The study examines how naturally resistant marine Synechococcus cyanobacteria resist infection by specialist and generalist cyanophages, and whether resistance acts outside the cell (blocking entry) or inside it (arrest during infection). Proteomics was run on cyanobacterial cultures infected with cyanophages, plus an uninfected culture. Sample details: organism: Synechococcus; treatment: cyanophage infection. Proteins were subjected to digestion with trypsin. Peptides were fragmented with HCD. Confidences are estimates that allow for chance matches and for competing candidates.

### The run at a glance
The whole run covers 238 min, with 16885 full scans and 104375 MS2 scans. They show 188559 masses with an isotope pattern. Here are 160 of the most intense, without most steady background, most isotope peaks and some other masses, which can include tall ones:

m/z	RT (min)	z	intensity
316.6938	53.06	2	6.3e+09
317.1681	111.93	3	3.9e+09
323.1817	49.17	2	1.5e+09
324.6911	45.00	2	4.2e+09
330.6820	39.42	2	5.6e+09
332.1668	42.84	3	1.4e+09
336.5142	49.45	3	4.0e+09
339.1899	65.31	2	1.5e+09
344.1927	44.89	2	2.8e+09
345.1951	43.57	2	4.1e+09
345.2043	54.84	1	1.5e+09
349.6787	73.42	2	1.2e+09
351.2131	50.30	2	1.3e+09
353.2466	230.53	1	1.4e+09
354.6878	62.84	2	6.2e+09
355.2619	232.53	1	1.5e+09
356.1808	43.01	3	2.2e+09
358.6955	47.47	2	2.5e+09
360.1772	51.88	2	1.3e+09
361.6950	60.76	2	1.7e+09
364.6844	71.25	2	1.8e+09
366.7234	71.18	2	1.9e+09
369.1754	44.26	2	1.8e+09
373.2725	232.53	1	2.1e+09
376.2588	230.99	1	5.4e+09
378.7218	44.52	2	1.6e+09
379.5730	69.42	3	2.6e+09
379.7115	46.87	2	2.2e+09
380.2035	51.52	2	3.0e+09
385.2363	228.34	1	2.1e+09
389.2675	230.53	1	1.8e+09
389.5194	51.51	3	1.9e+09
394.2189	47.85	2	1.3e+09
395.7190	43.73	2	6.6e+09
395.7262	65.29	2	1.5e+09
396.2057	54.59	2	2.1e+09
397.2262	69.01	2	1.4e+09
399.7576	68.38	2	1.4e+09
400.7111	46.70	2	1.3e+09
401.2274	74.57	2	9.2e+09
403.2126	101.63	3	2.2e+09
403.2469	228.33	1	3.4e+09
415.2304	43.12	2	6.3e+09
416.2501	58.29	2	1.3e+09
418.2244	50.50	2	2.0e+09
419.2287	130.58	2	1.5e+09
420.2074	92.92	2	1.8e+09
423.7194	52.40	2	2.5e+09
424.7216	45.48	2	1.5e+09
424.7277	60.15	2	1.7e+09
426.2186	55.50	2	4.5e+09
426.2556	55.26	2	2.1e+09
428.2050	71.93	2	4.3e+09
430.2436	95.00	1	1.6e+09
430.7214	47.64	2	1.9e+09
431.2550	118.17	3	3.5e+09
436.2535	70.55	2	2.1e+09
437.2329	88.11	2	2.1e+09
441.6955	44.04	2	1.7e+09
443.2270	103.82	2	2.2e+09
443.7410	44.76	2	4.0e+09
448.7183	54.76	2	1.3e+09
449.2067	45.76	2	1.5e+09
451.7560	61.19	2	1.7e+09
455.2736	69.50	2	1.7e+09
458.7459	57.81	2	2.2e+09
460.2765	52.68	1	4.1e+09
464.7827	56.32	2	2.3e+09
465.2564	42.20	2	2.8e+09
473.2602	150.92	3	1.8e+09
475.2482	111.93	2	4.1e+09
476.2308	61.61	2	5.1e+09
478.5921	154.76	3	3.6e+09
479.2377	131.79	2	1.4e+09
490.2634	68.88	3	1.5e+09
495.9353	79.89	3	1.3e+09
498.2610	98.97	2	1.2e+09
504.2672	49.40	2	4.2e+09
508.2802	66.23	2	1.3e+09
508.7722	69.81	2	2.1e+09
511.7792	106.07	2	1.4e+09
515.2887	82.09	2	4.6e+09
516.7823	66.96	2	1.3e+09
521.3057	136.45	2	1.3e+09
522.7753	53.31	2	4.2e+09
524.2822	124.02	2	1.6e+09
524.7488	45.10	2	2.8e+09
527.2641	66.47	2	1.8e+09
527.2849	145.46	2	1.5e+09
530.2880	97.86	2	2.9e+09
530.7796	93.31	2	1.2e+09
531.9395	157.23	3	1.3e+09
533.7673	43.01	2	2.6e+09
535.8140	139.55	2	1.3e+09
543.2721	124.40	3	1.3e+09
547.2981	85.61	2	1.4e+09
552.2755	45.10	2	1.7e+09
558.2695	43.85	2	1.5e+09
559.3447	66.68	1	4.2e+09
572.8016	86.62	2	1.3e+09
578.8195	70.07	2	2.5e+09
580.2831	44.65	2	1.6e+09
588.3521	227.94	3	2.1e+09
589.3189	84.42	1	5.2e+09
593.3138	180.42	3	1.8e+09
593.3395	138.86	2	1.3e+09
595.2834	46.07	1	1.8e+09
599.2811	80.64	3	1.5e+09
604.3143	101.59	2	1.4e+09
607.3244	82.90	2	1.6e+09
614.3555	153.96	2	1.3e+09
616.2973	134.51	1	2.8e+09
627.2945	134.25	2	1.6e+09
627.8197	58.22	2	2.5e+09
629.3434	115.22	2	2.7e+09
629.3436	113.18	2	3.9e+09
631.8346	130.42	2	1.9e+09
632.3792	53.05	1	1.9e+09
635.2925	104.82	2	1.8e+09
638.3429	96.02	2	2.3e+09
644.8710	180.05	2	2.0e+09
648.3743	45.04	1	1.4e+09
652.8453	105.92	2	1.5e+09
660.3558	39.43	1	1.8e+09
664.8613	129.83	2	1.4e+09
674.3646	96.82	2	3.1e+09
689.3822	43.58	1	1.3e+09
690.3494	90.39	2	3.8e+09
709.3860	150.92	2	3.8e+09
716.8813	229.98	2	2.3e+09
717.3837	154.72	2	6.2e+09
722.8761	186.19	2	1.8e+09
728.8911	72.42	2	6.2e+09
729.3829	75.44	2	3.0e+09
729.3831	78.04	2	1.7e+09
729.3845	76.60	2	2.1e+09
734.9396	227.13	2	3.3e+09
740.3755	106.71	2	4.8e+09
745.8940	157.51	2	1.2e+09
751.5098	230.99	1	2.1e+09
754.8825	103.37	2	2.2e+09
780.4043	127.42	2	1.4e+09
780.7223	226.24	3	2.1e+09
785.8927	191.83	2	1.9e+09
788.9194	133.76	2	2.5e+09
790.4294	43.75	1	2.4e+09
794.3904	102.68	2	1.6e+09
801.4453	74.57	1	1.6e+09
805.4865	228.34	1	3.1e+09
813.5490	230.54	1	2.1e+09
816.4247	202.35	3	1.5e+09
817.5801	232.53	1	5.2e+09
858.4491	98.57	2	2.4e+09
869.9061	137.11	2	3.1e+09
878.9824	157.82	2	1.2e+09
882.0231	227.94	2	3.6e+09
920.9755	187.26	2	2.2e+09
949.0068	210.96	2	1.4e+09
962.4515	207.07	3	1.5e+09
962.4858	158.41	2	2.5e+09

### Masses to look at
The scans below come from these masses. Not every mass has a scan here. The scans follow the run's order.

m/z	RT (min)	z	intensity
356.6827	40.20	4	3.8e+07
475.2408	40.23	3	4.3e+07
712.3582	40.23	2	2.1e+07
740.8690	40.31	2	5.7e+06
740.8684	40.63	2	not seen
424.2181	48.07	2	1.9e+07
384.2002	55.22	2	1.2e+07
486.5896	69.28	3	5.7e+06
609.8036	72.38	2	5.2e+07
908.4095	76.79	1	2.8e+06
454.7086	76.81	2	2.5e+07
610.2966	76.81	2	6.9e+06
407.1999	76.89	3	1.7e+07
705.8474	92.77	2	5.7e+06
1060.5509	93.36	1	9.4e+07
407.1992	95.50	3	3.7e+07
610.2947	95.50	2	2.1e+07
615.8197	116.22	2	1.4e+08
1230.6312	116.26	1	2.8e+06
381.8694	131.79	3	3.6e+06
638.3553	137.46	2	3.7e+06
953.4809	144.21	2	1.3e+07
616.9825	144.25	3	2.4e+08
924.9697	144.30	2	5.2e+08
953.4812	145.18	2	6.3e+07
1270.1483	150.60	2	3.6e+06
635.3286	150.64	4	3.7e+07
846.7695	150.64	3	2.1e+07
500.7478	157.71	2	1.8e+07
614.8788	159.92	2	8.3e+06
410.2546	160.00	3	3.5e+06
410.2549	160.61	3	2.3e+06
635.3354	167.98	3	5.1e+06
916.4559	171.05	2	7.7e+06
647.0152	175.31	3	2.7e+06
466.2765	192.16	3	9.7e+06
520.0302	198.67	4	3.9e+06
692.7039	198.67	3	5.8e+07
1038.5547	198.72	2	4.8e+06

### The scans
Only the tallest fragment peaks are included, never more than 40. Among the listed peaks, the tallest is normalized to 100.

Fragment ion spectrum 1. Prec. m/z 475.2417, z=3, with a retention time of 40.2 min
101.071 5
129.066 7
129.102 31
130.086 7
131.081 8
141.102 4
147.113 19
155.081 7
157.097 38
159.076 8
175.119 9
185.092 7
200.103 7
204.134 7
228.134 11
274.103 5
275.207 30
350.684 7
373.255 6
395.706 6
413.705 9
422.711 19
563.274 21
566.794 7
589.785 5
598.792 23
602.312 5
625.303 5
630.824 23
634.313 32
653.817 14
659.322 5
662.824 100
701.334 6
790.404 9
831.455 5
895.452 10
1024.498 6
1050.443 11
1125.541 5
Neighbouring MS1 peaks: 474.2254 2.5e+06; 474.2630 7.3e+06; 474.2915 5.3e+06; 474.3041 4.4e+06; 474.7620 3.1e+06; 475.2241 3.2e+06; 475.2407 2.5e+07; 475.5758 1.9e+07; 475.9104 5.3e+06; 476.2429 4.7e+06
Matches:
#1 VGAATETEM(+15.99)KDKK	99%
Labelled peaks:
147.113 y1
275.207 y2
895.452 y7
1024.498 y8
1125.541 y9
563.274 y9++
598.792 y10++
634.313 y11++
662.824 y12++
157.097 b2
228.134 b3
130.086 y1-NH3
831.455 y7-CH4SO
566.794 y10-CH4SO++
589.785 y10-H2O++
602.312 y11-CH4SO++
625.303 y11-H2O++
630.824 y12-CH4SO++
653.817 y12-H2O++
129.102 a2
101.071 int. GA-CO
129.066 int. GA
200.103 int. GAA

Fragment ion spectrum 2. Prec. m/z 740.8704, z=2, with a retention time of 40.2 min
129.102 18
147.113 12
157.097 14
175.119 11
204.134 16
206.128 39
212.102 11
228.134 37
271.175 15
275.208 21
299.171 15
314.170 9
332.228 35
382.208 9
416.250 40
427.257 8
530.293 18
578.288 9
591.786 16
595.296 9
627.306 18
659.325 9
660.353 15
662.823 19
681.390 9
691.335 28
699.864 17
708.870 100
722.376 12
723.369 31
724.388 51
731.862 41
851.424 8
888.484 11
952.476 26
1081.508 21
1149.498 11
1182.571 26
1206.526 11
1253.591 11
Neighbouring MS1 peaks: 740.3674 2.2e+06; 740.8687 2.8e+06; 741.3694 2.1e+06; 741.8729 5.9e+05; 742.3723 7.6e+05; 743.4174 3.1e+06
Matches:
#1 VGAATETEM(+15.99)K(+57.02)DKK	40%
#2 VGAATETEM(+15.99)KD(+57.02)KK	15%
#3 VGAATETEM(+15.99)KDK(+57.02)K	15%
The peaks do not settle the modification site.
Labelled peaks under the best match:
147.113 y1
275.208 y2
851.424 y6
952.476 y7
1081.508 y8
1182.571 y9
591.786 y9++
1253.591 y10
627.306 y10++
662.823 y11++
691.335 y12++
157.097 b2
228.134 b3
299.171 b4
1206.526 b11
382.208 b5-H2O
129.102 a2
271.175 a4
708.870 precursor-CH4SO++
731.862 precursor-H2O++

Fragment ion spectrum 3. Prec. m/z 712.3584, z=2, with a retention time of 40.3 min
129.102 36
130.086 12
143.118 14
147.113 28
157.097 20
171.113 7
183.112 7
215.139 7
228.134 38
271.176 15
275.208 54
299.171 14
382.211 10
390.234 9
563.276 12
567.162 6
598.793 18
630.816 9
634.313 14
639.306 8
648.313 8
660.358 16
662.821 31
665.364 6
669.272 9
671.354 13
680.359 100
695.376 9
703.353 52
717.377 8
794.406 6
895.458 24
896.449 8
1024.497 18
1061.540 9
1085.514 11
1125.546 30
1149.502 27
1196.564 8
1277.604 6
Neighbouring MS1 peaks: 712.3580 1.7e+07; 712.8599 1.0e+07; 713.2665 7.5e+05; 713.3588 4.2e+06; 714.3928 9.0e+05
Same neutral mass as scan 1, at another charge and at about the same time. The peaks in common include that scan's y2, y7, y8, y9, y9++, y10++, y11++ and y12++.
Matches:
#1 VGAATETEM(+15.99)KDKK	99%
Labelled peaks:
147.113 y1
275.208 y2
390.234 y3
665.364 y5
794.406 y6
895.458 y7
1024.497 y8
1125.546 y9
563.276 y9++
598.793 y10++
634.313 y11++
662.821 y12++
157.097 b2
228.134 b3
299.171 b4
1149.502 b11
1277.604 b12
639.306 b12++
130.086 y1-NH3
1061.540 y9-CH4SO
382.211 b5-H2O
1085.514 b11-CH4SO
129.102 a2
271.176 a4
680.359 precursor-CH4SO++
703.353 precursor-H2O++

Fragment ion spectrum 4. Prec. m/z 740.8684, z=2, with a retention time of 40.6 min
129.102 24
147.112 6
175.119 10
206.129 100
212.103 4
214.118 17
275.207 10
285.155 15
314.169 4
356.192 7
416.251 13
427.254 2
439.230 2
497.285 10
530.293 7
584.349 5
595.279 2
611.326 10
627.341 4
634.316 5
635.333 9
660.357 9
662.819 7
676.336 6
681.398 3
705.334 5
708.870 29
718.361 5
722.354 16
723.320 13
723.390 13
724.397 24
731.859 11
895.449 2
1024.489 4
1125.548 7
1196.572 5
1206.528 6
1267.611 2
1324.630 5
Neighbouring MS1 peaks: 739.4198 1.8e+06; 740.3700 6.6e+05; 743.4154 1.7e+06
Relative to scan 1, the neutral mass is about 57.02 Da heavier. Recurring here: scan 1's y1, y2, y7, y8, y9, y11++ and y12++. Moved by the same mass: scan 1's b2 to 214.118, b3 to 285.155.
Matches:
#1 (+57.02)-VGAATETEM(+15.99)KDKK	85%
Labelled peaks:
147.112 y1
275.207 y2
895.449 y7
1024.489 y8
1125.548 y9
1196.572 y10
1267.611 y11
634.316 y11++
1324.630 y12
662.819 y12++
214.118 b2
285.155 b3
356.192 b4
1206.528 b11
439.230 b5-H2O
129.102 a1
708.870 precursor-CH4SO++
731.859 precursor-H2O++

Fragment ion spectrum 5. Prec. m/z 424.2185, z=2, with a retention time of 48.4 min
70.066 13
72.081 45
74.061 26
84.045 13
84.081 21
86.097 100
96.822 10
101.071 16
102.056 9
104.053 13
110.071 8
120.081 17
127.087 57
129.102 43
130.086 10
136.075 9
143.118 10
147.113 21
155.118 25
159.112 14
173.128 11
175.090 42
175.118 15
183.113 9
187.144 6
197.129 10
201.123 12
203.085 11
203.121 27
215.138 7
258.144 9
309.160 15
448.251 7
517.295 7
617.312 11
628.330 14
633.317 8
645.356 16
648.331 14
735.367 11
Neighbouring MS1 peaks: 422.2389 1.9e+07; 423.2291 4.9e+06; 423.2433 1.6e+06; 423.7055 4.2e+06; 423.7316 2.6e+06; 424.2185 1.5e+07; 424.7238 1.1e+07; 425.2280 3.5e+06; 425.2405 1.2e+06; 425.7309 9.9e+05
Matches:
#1 AMQELQK	95%
Labelled peaks:
147.113 y1
517.295 y4
645.356 y5
203.085 b2
129.102 y1-H2O
130.086 y1-NH3
258.144 y2-NH3
628.330 y5-NH3
175.090 a2
84.045 imm E-H2O
84.081 imm K-NH3
86.097 imm L/I
101.071 imm Q
102.056 imm E
104.053 imm M

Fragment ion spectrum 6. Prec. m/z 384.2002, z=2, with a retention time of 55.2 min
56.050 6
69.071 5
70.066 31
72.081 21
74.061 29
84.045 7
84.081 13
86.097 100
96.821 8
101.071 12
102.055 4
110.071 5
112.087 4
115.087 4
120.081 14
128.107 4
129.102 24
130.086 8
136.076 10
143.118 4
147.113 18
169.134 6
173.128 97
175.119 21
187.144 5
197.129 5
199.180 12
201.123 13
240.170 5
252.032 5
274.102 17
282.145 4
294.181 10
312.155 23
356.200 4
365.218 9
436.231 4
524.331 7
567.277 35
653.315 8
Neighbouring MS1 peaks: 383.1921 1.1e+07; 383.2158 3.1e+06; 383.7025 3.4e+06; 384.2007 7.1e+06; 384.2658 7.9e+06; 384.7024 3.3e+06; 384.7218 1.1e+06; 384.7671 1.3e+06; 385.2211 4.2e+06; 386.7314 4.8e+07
Matches:
#1 TVSDAFK	95%
Labelled peaks:
147.113 y1
294.181 y2
365.218 y3
567.277 y5
201.123 b2
129.102 y1-H2O
130.086 y1-NH3
74.061 a1
173.128 a2
274.102 int. SDA
72.081 imm V
84.081 imm K-NH3
120.081 imm F

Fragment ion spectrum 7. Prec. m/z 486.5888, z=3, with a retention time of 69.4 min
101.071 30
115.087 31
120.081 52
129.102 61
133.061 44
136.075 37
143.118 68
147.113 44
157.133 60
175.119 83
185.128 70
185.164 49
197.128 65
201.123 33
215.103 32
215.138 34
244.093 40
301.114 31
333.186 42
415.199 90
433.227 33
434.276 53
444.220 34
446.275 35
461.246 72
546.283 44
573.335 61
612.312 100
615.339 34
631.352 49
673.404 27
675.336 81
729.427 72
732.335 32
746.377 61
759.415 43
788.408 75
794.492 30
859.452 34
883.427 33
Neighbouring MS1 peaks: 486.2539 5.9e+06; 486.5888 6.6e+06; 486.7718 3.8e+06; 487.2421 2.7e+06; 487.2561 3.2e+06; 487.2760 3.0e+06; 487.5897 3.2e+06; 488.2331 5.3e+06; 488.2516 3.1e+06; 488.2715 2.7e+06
Matches:
#1 GRETPAVDGLQASR picked at isotope +1	99%
Labelled peaks:
175.119 y1
333.186 y3
461.246 y4
631.352 y6
746.377 y7
444.220 b4
612.312 b6
883.427 b9
101.071 imm Q

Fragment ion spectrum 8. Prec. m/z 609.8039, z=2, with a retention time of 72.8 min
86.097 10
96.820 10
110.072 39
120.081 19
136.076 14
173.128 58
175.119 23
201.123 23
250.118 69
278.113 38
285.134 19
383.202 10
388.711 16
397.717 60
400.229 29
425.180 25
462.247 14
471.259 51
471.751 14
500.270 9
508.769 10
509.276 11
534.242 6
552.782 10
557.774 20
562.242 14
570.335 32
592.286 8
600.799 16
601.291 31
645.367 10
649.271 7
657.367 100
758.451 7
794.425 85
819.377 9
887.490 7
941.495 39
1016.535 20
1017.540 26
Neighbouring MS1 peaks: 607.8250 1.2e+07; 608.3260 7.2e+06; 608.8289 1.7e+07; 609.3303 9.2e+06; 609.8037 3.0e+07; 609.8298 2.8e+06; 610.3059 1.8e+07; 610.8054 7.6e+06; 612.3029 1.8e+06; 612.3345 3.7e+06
Matches:
#1 NYFHSVAPQR	99%
Labelled peaks:
175.119 y1
400.229 y3
570.335 y5
657.367 y6
794.425 y7
397.717 y7++
941.495 y8
552.782 y9++
278.113 b2
425.180 b3
562.242 b4
649.271 b5
819.377 b7
383.202 y3-NH3
388.711 y7-H2O++
462.247 y8-H2O++
250.118 a2
534.242 a4
600.799 precursor-H2O++
601.291 precursor-NH3++
285.134 int. FH
110.072 imm H
120.081 imm F
136.076 imm Y
Probably mixed in: TVEEINDLKR [z=2] - b2 201.123, y5 645.367, y6 758.451, y7 887.490, y8 1016.535

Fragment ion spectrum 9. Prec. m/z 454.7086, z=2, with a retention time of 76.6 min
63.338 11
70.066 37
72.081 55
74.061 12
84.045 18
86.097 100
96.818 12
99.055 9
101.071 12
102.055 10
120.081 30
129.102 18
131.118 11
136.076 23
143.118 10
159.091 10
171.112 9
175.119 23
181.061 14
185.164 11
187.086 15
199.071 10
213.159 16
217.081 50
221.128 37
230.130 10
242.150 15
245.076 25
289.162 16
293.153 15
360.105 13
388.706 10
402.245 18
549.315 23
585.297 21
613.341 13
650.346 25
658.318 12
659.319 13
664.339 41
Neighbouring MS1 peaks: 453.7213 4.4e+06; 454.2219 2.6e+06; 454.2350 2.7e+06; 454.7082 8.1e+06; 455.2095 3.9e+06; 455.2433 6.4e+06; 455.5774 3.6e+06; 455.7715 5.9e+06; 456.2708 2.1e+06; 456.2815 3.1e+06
Matches:
#1 DEDFINR	98%
Labelled peaks:
175.119 y1
289.162 y2
402.245 y3
549.315 y4
664.339 y5
245.076 b2
360.105 b3
217.081 a2
84.045 imm E-H2O
86.097 imm L/I
102.055 imm E
120.081 imm F

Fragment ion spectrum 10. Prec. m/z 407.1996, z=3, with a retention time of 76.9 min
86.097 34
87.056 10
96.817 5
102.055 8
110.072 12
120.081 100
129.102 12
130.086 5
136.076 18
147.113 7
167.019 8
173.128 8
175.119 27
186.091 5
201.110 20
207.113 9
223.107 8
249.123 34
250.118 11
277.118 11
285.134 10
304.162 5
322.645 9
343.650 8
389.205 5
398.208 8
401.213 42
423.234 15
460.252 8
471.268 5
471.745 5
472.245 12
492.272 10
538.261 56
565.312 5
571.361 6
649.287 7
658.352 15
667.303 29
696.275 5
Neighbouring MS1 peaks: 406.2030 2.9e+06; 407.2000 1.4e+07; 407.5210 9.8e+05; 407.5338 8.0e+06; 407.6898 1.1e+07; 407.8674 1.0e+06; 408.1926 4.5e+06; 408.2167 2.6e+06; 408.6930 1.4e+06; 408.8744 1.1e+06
Compared with scan 8, this peptide measures about 0.98 Da heavier. Shared peaks include that scan's y1. Moved by the same mass, divided by the ion's charge: scan 8's y3 to 401.213, y6 to 658.352, y7++ to 398.208.
Matches:
#1 NYFHSVAPQ(+0.98)R	99%
Labelled peaks:
175.119 y1
304.162 y2
401.213 y3
201.110 y3++
472.245 y4
658.352 y6
398.208 y7++
471.745 y8++
389.205 y7-H2O++
87.056 a1
250.118 a2
285.134 int. FH
110.072 imm H
120.081 imm F
136.076 imm Y

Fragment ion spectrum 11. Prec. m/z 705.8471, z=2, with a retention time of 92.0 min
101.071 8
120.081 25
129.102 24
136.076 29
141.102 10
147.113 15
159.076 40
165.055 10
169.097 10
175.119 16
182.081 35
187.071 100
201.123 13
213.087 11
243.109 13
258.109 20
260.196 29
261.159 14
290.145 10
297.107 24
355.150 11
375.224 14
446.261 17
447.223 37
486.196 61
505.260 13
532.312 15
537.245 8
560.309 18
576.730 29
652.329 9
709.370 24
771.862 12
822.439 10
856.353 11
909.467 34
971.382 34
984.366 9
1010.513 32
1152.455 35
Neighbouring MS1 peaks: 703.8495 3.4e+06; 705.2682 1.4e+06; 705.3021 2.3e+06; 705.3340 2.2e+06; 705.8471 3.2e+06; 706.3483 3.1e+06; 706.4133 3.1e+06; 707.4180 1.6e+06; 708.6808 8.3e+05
Matches: unknown

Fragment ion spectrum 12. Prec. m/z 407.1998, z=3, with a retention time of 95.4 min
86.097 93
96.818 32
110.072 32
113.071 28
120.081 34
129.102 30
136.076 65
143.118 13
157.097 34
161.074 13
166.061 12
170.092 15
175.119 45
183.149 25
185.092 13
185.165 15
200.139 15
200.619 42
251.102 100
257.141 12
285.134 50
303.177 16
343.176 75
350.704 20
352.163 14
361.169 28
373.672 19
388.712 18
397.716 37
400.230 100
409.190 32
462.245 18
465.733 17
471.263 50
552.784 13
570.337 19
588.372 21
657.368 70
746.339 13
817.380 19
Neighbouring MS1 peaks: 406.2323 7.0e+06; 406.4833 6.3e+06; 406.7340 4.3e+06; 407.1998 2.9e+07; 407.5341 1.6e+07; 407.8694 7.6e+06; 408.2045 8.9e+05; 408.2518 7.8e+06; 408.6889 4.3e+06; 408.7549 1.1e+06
Against scan 8, this peptide measures about 0.98 Da heavier. The peaks in common include that scan's y1, y3, y5, y6, y7++ and y9++.
Matches:
#1 N(+0.98)YFHSVAPQR	98%
Labelled peaks:
175.119 y1
303.177 y2
400.230 y3
200.619 y3++
471.263 y4
570.337 y5
657.368 y6
397.716 y7++
552.784 y9++
388.712 y7-H2O++
462.245 y8-H2O++
251.102 a2
257.141 int. FH-CO
285.134 int. FH
110.072 imm H
120.081 imm F
136.076 imm Y

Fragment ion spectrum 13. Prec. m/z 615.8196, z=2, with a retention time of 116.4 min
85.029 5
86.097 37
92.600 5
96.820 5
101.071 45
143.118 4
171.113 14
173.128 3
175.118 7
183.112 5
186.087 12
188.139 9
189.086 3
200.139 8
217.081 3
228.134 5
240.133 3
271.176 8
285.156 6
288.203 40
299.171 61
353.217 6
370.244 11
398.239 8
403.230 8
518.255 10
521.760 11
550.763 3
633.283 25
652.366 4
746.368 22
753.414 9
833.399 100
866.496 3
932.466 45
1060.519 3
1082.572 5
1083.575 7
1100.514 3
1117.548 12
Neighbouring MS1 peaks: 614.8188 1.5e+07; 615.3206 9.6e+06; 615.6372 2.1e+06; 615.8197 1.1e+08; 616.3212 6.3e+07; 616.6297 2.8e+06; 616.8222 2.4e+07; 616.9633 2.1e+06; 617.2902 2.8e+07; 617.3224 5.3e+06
Matches:
#1 LGQVSIDDDLR	99%
Labelled peaks:
175.118 y1
288.203 y2
403.230 y3
518.255 y4
633.283 y5
746.368 y6
833.399 y7
932.466 y8
1060.519 y9
1117.548 y10
171.113 b2
299.171 b3
398.239 b4
521.760 y9-H2O++
1100.514 y10-NH3
550.763 y10-NH3++
143.118 a2
271.176 a3
370.244 a4
186.087 int. GQ
200.139 int. QV-CO
228.134 int. QV
285.156 int. GQV
86.097 imm L/I
101.071 imm Q

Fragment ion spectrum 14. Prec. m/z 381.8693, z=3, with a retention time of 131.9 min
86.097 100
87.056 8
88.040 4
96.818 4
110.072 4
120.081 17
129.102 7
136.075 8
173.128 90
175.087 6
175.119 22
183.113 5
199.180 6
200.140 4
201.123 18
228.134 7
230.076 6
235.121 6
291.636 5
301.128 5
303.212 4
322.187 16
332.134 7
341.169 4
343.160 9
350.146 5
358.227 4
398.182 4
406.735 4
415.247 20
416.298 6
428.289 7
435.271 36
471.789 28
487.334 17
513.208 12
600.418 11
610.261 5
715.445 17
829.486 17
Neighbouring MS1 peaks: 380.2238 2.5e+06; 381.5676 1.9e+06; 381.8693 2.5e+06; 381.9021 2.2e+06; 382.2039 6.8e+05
Matches:
#1 DPHYPVLFR	99%
Labelled peaks:
175.119 y1
322.187 y2
435.271 y3
350.146 b3
513.208 b4
610.261 b5
332.134 b3-H2O
88.040 a1
235.121 int. PH
301.128 int. HY
398.182 int. PHY
86.097 imm L/I
110.072 imm H
120.081 imm F
136.075 imm Y

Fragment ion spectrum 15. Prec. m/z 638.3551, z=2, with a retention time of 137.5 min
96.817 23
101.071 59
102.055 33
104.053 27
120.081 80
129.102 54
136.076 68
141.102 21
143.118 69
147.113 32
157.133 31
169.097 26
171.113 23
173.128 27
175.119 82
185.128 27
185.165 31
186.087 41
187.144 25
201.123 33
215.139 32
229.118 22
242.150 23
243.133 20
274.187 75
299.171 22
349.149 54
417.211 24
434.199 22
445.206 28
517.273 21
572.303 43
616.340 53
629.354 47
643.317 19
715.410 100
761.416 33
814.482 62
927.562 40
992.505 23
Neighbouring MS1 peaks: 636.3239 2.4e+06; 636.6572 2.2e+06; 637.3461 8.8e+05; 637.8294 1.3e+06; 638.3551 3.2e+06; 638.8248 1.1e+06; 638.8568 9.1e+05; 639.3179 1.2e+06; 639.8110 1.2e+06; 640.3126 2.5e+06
Matches:
#1 QGYLVVVQDVR	99%
Labelled peaks:
175.119 y1
274.187 y2
517.273 y4
616.340 y5
715.410 y6
814.482 y7
927.562 y8
186.087 b2
349.149 b3
445.206 b4-NH3
101.071 a1
629.354 precursor-H2O++
136.076 imm Y

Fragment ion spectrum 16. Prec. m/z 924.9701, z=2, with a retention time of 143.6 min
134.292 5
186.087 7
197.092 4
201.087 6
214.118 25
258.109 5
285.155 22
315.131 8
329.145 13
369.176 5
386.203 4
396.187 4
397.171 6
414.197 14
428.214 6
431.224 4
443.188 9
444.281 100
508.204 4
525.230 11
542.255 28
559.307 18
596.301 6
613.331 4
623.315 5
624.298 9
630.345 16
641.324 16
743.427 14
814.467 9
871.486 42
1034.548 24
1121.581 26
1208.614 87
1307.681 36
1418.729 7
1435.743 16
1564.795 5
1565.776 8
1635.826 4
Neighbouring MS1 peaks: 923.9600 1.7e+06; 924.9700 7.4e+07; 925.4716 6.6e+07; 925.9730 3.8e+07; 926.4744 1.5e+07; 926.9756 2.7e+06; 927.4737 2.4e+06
Matches:
#1 VNAEQVSSYGALADPSLK	99%
Labelled peaks:
444.281 y4
559.307 y5
630.345 y6
743.427 y7
814.467 y8
871.486 y9
1034.548 y10
1121.581 y11
1208.614 y12
1307.681 y13
1435.743 y14
1564.795 y15
1635.826 y16
214.118 b2
285.155 b3
414.197 b4
542.255 b5
641.324 b6
596.301 y12-NH3++
197.092 b2-NH3
396.187 b4-H2O
397.171 b4-NH3
525.230 b5-NH3
623.315 b6-H2O
624.298 b6-NH3
386.203 a4
613.331 a6
186.087 int. NA
201.087 int. AE
258.109 int. EQ
315.131 int. NAE
329.145 int. AEQ
428.214 int. AEQV
443.188 int. NAEQ

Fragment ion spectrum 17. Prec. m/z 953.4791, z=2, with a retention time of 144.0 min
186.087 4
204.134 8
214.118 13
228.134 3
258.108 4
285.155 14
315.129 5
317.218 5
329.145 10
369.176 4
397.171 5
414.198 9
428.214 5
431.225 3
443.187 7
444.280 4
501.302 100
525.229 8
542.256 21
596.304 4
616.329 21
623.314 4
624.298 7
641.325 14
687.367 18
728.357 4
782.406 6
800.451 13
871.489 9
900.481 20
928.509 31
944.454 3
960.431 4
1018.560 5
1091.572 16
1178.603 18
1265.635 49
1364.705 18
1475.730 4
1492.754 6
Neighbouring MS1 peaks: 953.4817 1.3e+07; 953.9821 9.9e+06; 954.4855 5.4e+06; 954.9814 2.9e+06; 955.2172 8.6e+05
Matches: unassigned

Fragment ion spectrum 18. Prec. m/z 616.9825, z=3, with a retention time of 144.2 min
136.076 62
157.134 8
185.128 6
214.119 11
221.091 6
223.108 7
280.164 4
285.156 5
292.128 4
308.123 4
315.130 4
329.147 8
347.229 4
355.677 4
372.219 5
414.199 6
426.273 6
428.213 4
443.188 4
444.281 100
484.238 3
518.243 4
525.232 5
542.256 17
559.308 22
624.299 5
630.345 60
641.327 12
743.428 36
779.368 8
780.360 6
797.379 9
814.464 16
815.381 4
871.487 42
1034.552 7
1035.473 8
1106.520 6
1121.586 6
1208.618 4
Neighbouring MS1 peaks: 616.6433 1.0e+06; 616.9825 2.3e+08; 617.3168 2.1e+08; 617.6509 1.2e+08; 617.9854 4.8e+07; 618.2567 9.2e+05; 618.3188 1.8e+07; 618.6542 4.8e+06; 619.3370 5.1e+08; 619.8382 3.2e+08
Same neutral mass as scan 16, in a different charge state. The peaks in common include that scan's y5, y6, y7, y8, y9, y10, y11 and y12.
Matches:
#1 VNAEQVSSYGALADPSLK	99%
Labelled peaks:
347.229 y3
444.281 y4
559.308 y5
630.345 y6
743.428 y7
372.219 y7++
814.464 y8
871.487 y9
1034.552 y10
1121.586 y11
1208.618 y12
214.119 b2
285.156 b3
414.199 b4
542.256 b5
641.327 b6
1035.473 b10
1106.520 b11
426.273 y4-H2O
525.232 b5-NH3
624.299 b6-NH3
797.379 b8-H2O
157.134 int. AL-CO
185.128 int. AL
221.091 int. YG
292.128 int. YGA
308.123 int. SYG
315.130 int. NAE
329.147 int. AEQ
428.213 int. AEQV
443.188 int. NAEQ
136.076 imm Y

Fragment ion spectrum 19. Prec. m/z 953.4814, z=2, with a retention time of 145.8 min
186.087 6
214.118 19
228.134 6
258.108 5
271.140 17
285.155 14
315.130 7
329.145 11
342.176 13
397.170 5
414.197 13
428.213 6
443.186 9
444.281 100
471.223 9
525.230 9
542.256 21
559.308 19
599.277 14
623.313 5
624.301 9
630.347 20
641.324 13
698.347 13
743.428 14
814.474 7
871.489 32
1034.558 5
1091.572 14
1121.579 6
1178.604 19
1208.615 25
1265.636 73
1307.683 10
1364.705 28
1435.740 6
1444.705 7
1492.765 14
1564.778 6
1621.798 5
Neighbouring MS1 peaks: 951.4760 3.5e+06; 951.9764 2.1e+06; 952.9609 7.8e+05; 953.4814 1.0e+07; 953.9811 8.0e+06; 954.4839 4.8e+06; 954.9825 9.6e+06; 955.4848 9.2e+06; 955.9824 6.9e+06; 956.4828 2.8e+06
Matches: no confident match

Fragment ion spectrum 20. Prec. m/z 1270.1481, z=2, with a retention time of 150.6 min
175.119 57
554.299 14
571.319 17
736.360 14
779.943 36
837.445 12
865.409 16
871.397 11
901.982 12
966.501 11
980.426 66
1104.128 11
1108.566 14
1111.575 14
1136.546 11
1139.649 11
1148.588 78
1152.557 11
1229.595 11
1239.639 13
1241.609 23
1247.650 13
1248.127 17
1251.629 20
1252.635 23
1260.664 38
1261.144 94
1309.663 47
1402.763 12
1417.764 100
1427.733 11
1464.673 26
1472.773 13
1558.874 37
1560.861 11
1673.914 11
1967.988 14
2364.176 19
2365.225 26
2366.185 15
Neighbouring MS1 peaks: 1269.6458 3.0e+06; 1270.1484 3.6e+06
Matches:
#1 IEHQVEEDRSQSGVFLIGPLER picked at isotope +1	90%
Labelled peaks:
175.119 y1
571.319 y5
1402.763 y13
1558.874 y14
779.943 y14++
1673.914 y15
837.445 y15++
901.982 y16++
966.501 y17++
1148.588 y20++
736.360 b6
865.409 b7
980.426 b8
1136.546 b9
871.397 b15++
1967.988 b17
2364.176 b21
554.299 y5-NH3
1260.664 precursor-H2O++
1261.144 precursor-NH3++

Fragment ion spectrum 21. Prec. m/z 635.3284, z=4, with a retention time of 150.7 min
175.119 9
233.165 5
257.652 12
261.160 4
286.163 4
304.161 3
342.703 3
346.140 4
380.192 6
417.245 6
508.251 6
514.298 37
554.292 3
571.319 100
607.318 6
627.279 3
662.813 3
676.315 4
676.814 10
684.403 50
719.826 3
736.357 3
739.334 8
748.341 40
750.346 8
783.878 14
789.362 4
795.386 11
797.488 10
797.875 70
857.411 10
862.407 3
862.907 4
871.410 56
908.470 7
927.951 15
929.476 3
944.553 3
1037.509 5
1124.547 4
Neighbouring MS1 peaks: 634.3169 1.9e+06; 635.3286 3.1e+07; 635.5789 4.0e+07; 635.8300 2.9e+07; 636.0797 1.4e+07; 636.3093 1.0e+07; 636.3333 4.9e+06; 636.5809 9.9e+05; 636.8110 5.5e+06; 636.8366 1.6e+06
Matches:
#1 IEHQVEEDRSQSGVFLIGPLER	99%
Labelled peaks:
175.119 y1
304.161 y2
417.245 y3
514.298 y4
257.652 y4++
571.319 y5
286.163 y5++
684.403 y6
342.703 y6++
797.488 y7
944.553 y8
380.192 b3
508.251 b4
607.318 b5
736.357 b6
676.315 b11++
719.826 b12++
748.341 b13++
797.875 b14++
871.410 b15++
927.951 b16++
554.292 y5-NH3
739.334 b13-H2O++
789.362 b14-NH3++
862.407 b15-H2O++
233.165 int. FL-CO
261.160 int. FL
862.907 b15-H2O++ 13C

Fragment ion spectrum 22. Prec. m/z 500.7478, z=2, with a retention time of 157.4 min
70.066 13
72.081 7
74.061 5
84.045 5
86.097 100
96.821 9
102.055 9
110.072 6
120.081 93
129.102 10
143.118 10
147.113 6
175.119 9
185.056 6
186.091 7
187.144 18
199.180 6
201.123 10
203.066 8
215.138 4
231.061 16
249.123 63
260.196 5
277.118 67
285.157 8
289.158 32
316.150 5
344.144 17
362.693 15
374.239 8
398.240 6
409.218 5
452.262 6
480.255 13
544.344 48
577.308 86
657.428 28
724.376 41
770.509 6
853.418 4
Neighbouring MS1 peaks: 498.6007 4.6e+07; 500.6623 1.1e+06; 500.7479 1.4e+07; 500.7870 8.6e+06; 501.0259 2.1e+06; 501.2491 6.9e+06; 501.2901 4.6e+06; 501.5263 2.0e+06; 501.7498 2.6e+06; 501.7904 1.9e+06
Matches:
#1 FEFPASFR	99%
Labelled peaks:
175.119 y1
409.218 y3
480.255 y4
577.308 y5
289.158 y5++
724.376 y6
362.693 y6++
853.418 y7
277.118 b2
249.123 a2
70.066 imm P
84.045 imm E-H2O
102.055 imm E
120.081 imm F

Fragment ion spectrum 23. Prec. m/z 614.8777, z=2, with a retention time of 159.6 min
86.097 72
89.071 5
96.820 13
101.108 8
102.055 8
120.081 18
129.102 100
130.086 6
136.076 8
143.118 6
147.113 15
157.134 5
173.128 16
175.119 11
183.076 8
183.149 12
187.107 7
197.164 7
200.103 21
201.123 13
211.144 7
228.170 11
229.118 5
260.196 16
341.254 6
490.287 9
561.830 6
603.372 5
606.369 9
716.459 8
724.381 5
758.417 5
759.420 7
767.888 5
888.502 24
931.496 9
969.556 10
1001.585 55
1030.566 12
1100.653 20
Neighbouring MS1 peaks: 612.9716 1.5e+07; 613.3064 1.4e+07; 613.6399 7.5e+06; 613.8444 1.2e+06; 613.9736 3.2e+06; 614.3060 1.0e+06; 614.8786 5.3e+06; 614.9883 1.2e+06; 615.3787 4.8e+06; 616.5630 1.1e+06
Matches:
#1 KVLGDLLTELK	99%
Labelled peaks:
147.113 y1
260.196 y2
490.287 y4
603.372 y5
716.459 y6
888.502 y8
1001.585 y9
1100.653 y10
228.170 b2
341.254 b3
969.556 b9
129.102 y1-H2O
130.086 y1-NH3
211.144 b2-NH3
101.108 a1
606.369 precursor-NH3++
201.123 int. DL-CO
229.118 int. DL
86.097 imm L/I
102.055 imm E

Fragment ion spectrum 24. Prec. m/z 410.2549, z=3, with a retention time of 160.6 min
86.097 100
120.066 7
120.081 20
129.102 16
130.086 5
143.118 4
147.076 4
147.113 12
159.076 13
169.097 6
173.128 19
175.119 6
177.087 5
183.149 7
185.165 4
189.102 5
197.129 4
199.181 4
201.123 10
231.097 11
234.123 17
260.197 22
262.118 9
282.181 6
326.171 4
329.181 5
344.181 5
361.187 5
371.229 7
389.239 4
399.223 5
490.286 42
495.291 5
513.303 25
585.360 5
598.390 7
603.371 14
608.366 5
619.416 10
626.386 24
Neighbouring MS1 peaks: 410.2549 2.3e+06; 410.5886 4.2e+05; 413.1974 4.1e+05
Same neutral mass as scan 23, at another charge. The peaks in common include that scan's y1, y2, y4 and y5.
Matches:
#1 KVLGDLLTELK	99%
Labelled peaks:
147.113 y1
260.197 y2
389.239 y3
490.286 y4
603.371 y5
513.303 b5
626.386 b6
129.102 y1-H2O
130.086 y1-NH3
371.229 y3-H2O
585.360 y5-H2O
495.291 b5-H2O
598.390 a6
231.097 int. TE
326.171 int. LTE-H2O
344.181 int. LTE
399.223 int. LGDL
86.097 imm L/I

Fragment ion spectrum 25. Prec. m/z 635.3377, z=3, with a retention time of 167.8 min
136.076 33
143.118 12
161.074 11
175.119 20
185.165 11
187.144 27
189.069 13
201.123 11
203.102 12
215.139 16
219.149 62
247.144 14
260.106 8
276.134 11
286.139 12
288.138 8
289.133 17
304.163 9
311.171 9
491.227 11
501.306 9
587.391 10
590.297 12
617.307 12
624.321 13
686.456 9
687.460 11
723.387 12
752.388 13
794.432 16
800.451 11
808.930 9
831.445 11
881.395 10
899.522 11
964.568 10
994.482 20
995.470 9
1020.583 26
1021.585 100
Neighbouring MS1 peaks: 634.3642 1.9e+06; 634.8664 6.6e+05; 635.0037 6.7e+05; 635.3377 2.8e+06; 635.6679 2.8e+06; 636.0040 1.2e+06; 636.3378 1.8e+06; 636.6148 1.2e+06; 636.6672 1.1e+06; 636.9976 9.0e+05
Matches:
#1 GMVLTTEC(+57.02)IVADLPEKK	85%
Labelled peaks:
501.306 y4
800.451 y7
899.522 y8
752.388 y13++
808.930 y14++
189.069 b2
288.138 b3
161.074 a2

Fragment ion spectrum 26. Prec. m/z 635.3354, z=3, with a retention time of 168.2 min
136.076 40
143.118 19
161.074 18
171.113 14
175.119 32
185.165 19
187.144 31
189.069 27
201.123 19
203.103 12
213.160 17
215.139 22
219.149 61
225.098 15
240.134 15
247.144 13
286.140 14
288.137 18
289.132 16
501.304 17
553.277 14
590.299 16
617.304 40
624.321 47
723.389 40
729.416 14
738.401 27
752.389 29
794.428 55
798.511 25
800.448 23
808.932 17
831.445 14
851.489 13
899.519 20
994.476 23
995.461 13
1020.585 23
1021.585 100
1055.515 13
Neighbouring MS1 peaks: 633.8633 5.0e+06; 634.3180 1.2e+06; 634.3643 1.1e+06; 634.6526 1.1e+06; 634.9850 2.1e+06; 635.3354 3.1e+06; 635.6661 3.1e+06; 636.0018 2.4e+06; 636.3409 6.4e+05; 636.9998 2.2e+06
The same precursor as scan 25 and at about the same time. Recurring here: scan 25's b2, b3, y4, y7, y8, y13++ and y14++.
Matches:
#1 GMVLTTEC(+57.02)IVADLPEKK	90%
Labelled peaks:
501.304 y4
729.416 y6
800.448 y7
899.519 y8
752.389 y13++
808.932 y14++
189.069 b2
288.137 b3
161.074 a2

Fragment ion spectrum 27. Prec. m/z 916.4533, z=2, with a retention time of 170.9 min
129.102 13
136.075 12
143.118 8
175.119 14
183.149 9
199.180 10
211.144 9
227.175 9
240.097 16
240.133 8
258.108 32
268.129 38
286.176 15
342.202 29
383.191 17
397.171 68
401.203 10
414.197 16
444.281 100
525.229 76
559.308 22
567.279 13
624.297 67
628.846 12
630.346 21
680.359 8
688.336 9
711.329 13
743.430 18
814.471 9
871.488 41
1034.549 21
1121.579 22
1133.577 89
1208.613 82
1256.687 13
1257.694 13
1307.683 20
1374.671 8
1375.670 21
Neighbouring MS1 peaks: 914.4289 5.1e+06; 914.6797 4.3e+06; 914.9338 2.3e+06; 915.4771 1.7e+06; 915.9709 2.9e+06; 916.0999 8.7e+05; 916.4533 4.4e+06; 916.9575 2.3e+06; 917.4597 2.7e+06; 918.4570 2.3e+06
Relative to scan 16, the neutral mass is about 17.03 Da lighter. The peaks in common include scan 16's y6, y7, y8, y9, y10, y11, y12 and y13. Shifted by that mass: scan 16's b3 to 268.129, b4 to 397.171, b5 to 525.229, b6 to 624.297.
Matches:
#1 VN(-17.03)AEQVSSYGALADPSLK	70%
Labelled peaks:
444.281 y4
559.308 y5
630.346 y6
743.430 y7
814.471 y8
871.488 y9
1034.549 y10
1121.579 y11
1208.613 y12
1307.683 y13
268.129 b3
397.171 b4
525.229 b5
624.297 b6
711.329 b7
129.102 y1-H2O
240.133 a3
240.097 int. EQ-H2O
258.108 int. EQ
136.075 imm Y

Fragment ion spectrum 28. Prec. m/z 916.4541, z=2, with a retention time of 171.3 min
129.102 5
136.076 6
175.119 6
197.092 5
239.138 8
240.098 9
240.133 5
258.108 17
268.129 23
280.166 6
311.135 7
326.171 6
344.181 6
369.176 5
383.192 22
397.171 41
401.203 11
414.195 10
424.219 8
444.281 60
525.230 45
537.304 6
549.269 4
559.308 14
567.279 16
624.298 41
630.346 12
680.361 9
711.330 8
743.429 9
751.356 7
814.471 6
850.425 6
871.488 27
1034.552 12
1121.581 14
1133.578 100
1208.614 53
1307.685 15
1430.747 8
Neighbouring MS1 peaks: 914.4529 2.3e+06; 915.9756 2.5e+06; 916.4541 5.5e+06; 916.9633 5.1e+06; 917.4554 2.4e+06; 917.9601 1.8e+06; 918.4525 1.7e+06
Against scan 16, the neutral mass is about 17.03 Da lighter. Shared peaks include that scan's y6, y7, y8, y9, y10, y11, y12 and y13. Shifted by that mass: that scan's b2 to 197.092, b3 to 268.129, b4 to 397.171, b5 to 525.230, b6 to 624.298.
Matches:
#1 VN(-17.03)AEQVSSYGALADPSLK	70%
Labelled peaks:
444.281 y4
559.308 y5
630.346 y6
743.429 y7
814.471 y8
871.488 y9
1034.552 y10
1121.581 y11
1208.614 y12
1307.685 y13
197.092 b2
268.129 b3
397.171 b4
525.230 b5
624.298 b6
711.330 b7
129.102 y1-H2O
240.133 a3
369.176 a4
240.098 int. EQ-H2O
258.108 int. EQ
136.076 imm Y

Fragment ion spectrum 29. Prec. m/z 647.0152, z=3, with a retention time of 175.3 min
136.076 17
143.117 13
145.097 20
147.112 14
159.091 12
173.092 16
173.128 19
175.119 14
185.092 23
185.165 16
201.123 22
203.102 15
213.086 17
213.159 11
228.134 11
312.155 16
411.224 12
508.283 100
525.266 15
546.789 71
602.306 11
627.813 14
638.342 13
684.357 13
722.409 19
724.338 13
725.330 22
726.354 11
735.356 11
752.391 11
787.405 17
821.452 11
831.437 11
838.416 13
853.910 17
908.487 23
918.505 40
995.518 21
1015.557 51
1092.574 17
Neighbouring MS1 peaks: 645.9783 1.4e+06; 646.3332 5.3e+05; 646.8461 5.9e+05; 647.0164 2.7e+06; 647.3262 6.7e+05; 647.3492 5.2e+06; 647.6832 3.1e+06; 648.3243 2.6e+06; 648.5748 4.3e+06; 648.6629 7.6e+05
Matches:
#1 TAPDVVNLNPPFAANLASK	90%
Labelled peaks:
147.112 y1
821.452 y8
918.505 y9
1015.557 y10
508.283 y10++
173.092 b2
201.123 y4-NH3++
145.097 a2
312.155 int. PDV
411.224 int. PDVV
525.266 int. PDVVN

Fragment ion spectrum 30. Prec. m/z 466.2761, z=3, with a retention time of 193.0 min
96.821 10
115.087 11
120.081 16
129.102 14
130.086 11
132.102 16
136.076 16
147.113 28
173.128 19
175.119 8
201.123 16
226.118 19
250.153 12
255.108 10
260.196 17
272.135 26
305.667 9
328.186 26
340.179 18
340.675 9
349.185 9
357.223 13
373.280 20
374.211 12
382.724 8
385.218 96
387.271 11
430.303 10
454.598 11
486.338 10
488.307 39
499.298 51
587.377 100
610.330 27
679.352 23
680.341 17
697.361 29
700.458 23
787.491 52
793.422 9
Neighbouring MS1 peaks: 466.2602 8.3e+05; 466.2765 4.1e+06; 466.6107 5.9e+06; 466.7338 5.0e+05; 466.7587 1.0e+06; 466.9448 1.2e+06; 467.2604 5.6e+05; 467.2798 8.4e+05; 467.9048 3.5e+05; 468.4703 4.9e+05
Matches:
#1 DRIPQSLVDLLK	99%
Labelled peaks:
147.113 y1
260.196 y2
373.280 y3
488.307 y4
587.377 y5
700.458 y6
787.491 y7
272.135 b2
385.218 b3
610.330 b5
305.667 b5++
697.361 b6
349.185 b6++
129.102 y1-H2O
130.086 y1-NH3
255.108 b2-NH3
679.352 b6-H2O
680.341 b6-NH3
340.179 b6-H2O++
793.422 b7-NH3
357.223 a3
173.128 int. SL-CO
201.123 int. SL
226.118 int. PQ
328.186 int. LVD

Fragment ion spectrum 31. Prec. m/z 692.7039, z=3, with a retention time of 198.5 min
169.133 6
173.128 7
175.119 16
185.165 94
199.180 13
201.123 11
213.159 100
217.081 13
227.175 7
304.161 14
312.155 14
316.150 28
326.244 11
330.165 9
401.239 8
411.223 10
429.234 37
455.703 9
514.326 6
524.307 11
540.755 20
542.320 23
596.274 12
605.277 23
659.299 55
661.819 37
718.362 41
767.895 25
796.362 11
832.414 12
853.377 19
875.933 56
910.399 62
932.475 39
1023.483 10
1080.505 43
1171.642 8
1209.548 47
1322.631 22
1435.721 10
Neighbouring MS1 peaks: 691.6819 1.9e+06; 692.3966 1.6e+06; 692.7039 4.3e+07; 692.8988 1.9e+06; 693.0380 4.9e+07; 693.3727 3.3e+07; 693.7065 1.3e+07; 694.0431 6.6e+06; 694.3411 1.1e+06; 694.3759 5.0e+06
Matches:
#1 VLISEVLIEGIGGHPEEER	99%
Labelled peaks:
175.119 y1
304.161 y2
659.299 y5
796.362 y6
853.377 y7
910.399 y8
455.703 y8++
1023.483 y9
1080.505 y10
540.755 y10++
1209.548 y11
605.277 y11++
1322.631 y12
661.819 y12++
1435.721 y13
718.362 y13++
767.895 y14++
832.414 y15++
875.933 y16++
932.475 y17++
213.159 b2
326.244 b3
542.320 b5
596.274 y11-H2O++
524.307 b5-H2O
185.165 a2
514.326 a5
173.128 int. IS-CO
199.180 int. LI-CO
201.123 int. IS
217.081 int. SE
227.175 int. LI
312.155 int. ISE-H2O
316.150 int. SEV
330.165 int. ISE
429.234 int. ISEV

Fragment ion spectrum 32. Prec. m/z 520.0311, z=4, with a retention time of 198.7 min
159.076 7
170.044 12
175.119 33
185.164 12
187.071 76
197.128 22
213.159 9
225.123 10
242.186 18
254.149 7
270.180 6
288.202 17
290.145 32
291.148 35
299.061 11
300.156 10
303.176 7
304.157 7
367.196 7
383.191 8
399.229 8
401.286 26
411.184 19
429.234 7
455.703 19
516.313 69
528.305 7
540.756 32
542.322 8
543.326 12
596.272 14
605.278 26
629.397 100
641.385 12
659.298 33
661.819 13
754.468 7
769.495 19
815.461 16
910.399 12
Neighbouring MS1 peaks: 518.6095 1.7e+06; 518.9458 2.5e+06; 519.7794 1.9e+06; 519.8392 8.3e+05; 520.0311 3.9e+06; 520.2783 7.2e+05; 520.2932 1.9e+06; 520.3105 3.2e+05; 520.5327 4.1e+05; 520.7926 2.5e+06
Matches:
#1 VLISEVLIEGIGGHPEEER picked at isotope +1	99%
Labelled peaks:
175.119 y1
659.298 y5
910.399 y8
455.703 y8++
540.756 y10++
605.278 y11++
661.819 y12++
213.159 b2
542.322 b5
641.385 b6
754.468 b7
596.272 y11-H2O++
185.164 a2
300.156 int. IEG
429.234 int. ISEV
543.326 b5 13C

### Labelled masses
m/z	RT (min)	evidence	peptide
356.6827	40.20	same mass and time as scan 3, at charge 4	VGAATETEM(+15.99)KDKK
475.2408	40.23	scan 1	VGAATETEM(+15.99)KDKK
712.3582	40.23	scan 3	VGAATETEM(+15.99)KDKK
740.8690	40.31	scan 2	VGAATETEM(+15.99)K(+57.02)DKK (only a guess)
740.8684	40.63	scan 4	(+57.02)-VGAATETEM(+15.99)KDKK
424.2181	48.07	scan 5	AMQELQK
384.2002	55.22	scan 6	TVSDAFK
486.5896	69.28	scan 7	GRETPAVDGLQASR picked at isotope +1
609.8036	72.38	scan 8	NYFHSVAPQR
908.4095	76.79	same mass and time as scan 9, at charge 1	DEDFINR
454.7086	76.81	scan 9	DEDFINR
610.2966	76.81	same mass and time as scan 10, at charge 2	NYFHSVAPQ(+0.98)R
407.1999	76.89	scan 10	NYFHSVAPQ(+0.98)R
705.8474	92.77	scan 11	unknown
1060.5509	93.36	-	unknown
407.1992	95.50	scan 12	N(+0.98)YFHSVAPQR
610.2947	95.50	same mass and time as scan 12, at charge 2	N(+0.98)YFHSVAPQR
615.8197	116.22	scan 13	LGQVSIDDDLR
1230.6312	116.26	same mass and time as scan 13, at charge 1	LGQVSIDDDLR
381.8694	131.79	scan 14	DPHYPVLFR
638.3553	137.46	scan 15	QGYLVVVQDVR
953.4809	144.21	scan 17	unknown
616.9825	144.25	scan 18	VNAEQVSSYGALADPSLK
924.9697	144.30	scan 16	VNAEQVSSYGALADPSLK
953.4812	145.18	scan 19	unknown
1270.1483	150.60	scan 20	IEHQVEEDRSQSGVFLIGPLER picked at isotope +1
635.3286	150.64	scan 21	IEHQVEEDRSQSGVFLIGPLER
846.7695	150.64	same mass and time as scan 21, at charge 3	IEHQVEEDRSQSGVFLIGPLER
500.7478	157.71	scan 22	FEFPASFR
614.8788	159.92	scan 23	KVLGDLLTELK
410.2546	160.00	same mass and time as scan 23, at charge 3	KVLGDLLTELK
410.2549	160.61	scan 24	KVLGDLLTELK
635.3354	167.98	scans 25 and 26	GMVLTTEC(+57.02)IVADLPEKK
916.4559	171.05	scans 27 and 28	VN(-17.03)AEQVSSYGALADPSLK (uncertain)
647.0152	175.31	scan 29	TAPDVVNLNPPFAANLASK
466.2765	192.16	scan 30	DRIPQSLVDLLK
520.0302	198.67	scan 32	VLISEVLIEGIGGHPEEER picked at isotope +1
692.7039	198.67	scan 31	VLISEVLIEGIGGHPEEER
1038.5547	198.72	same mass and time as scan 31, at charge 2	VLISEVLIEGIGGHPEEER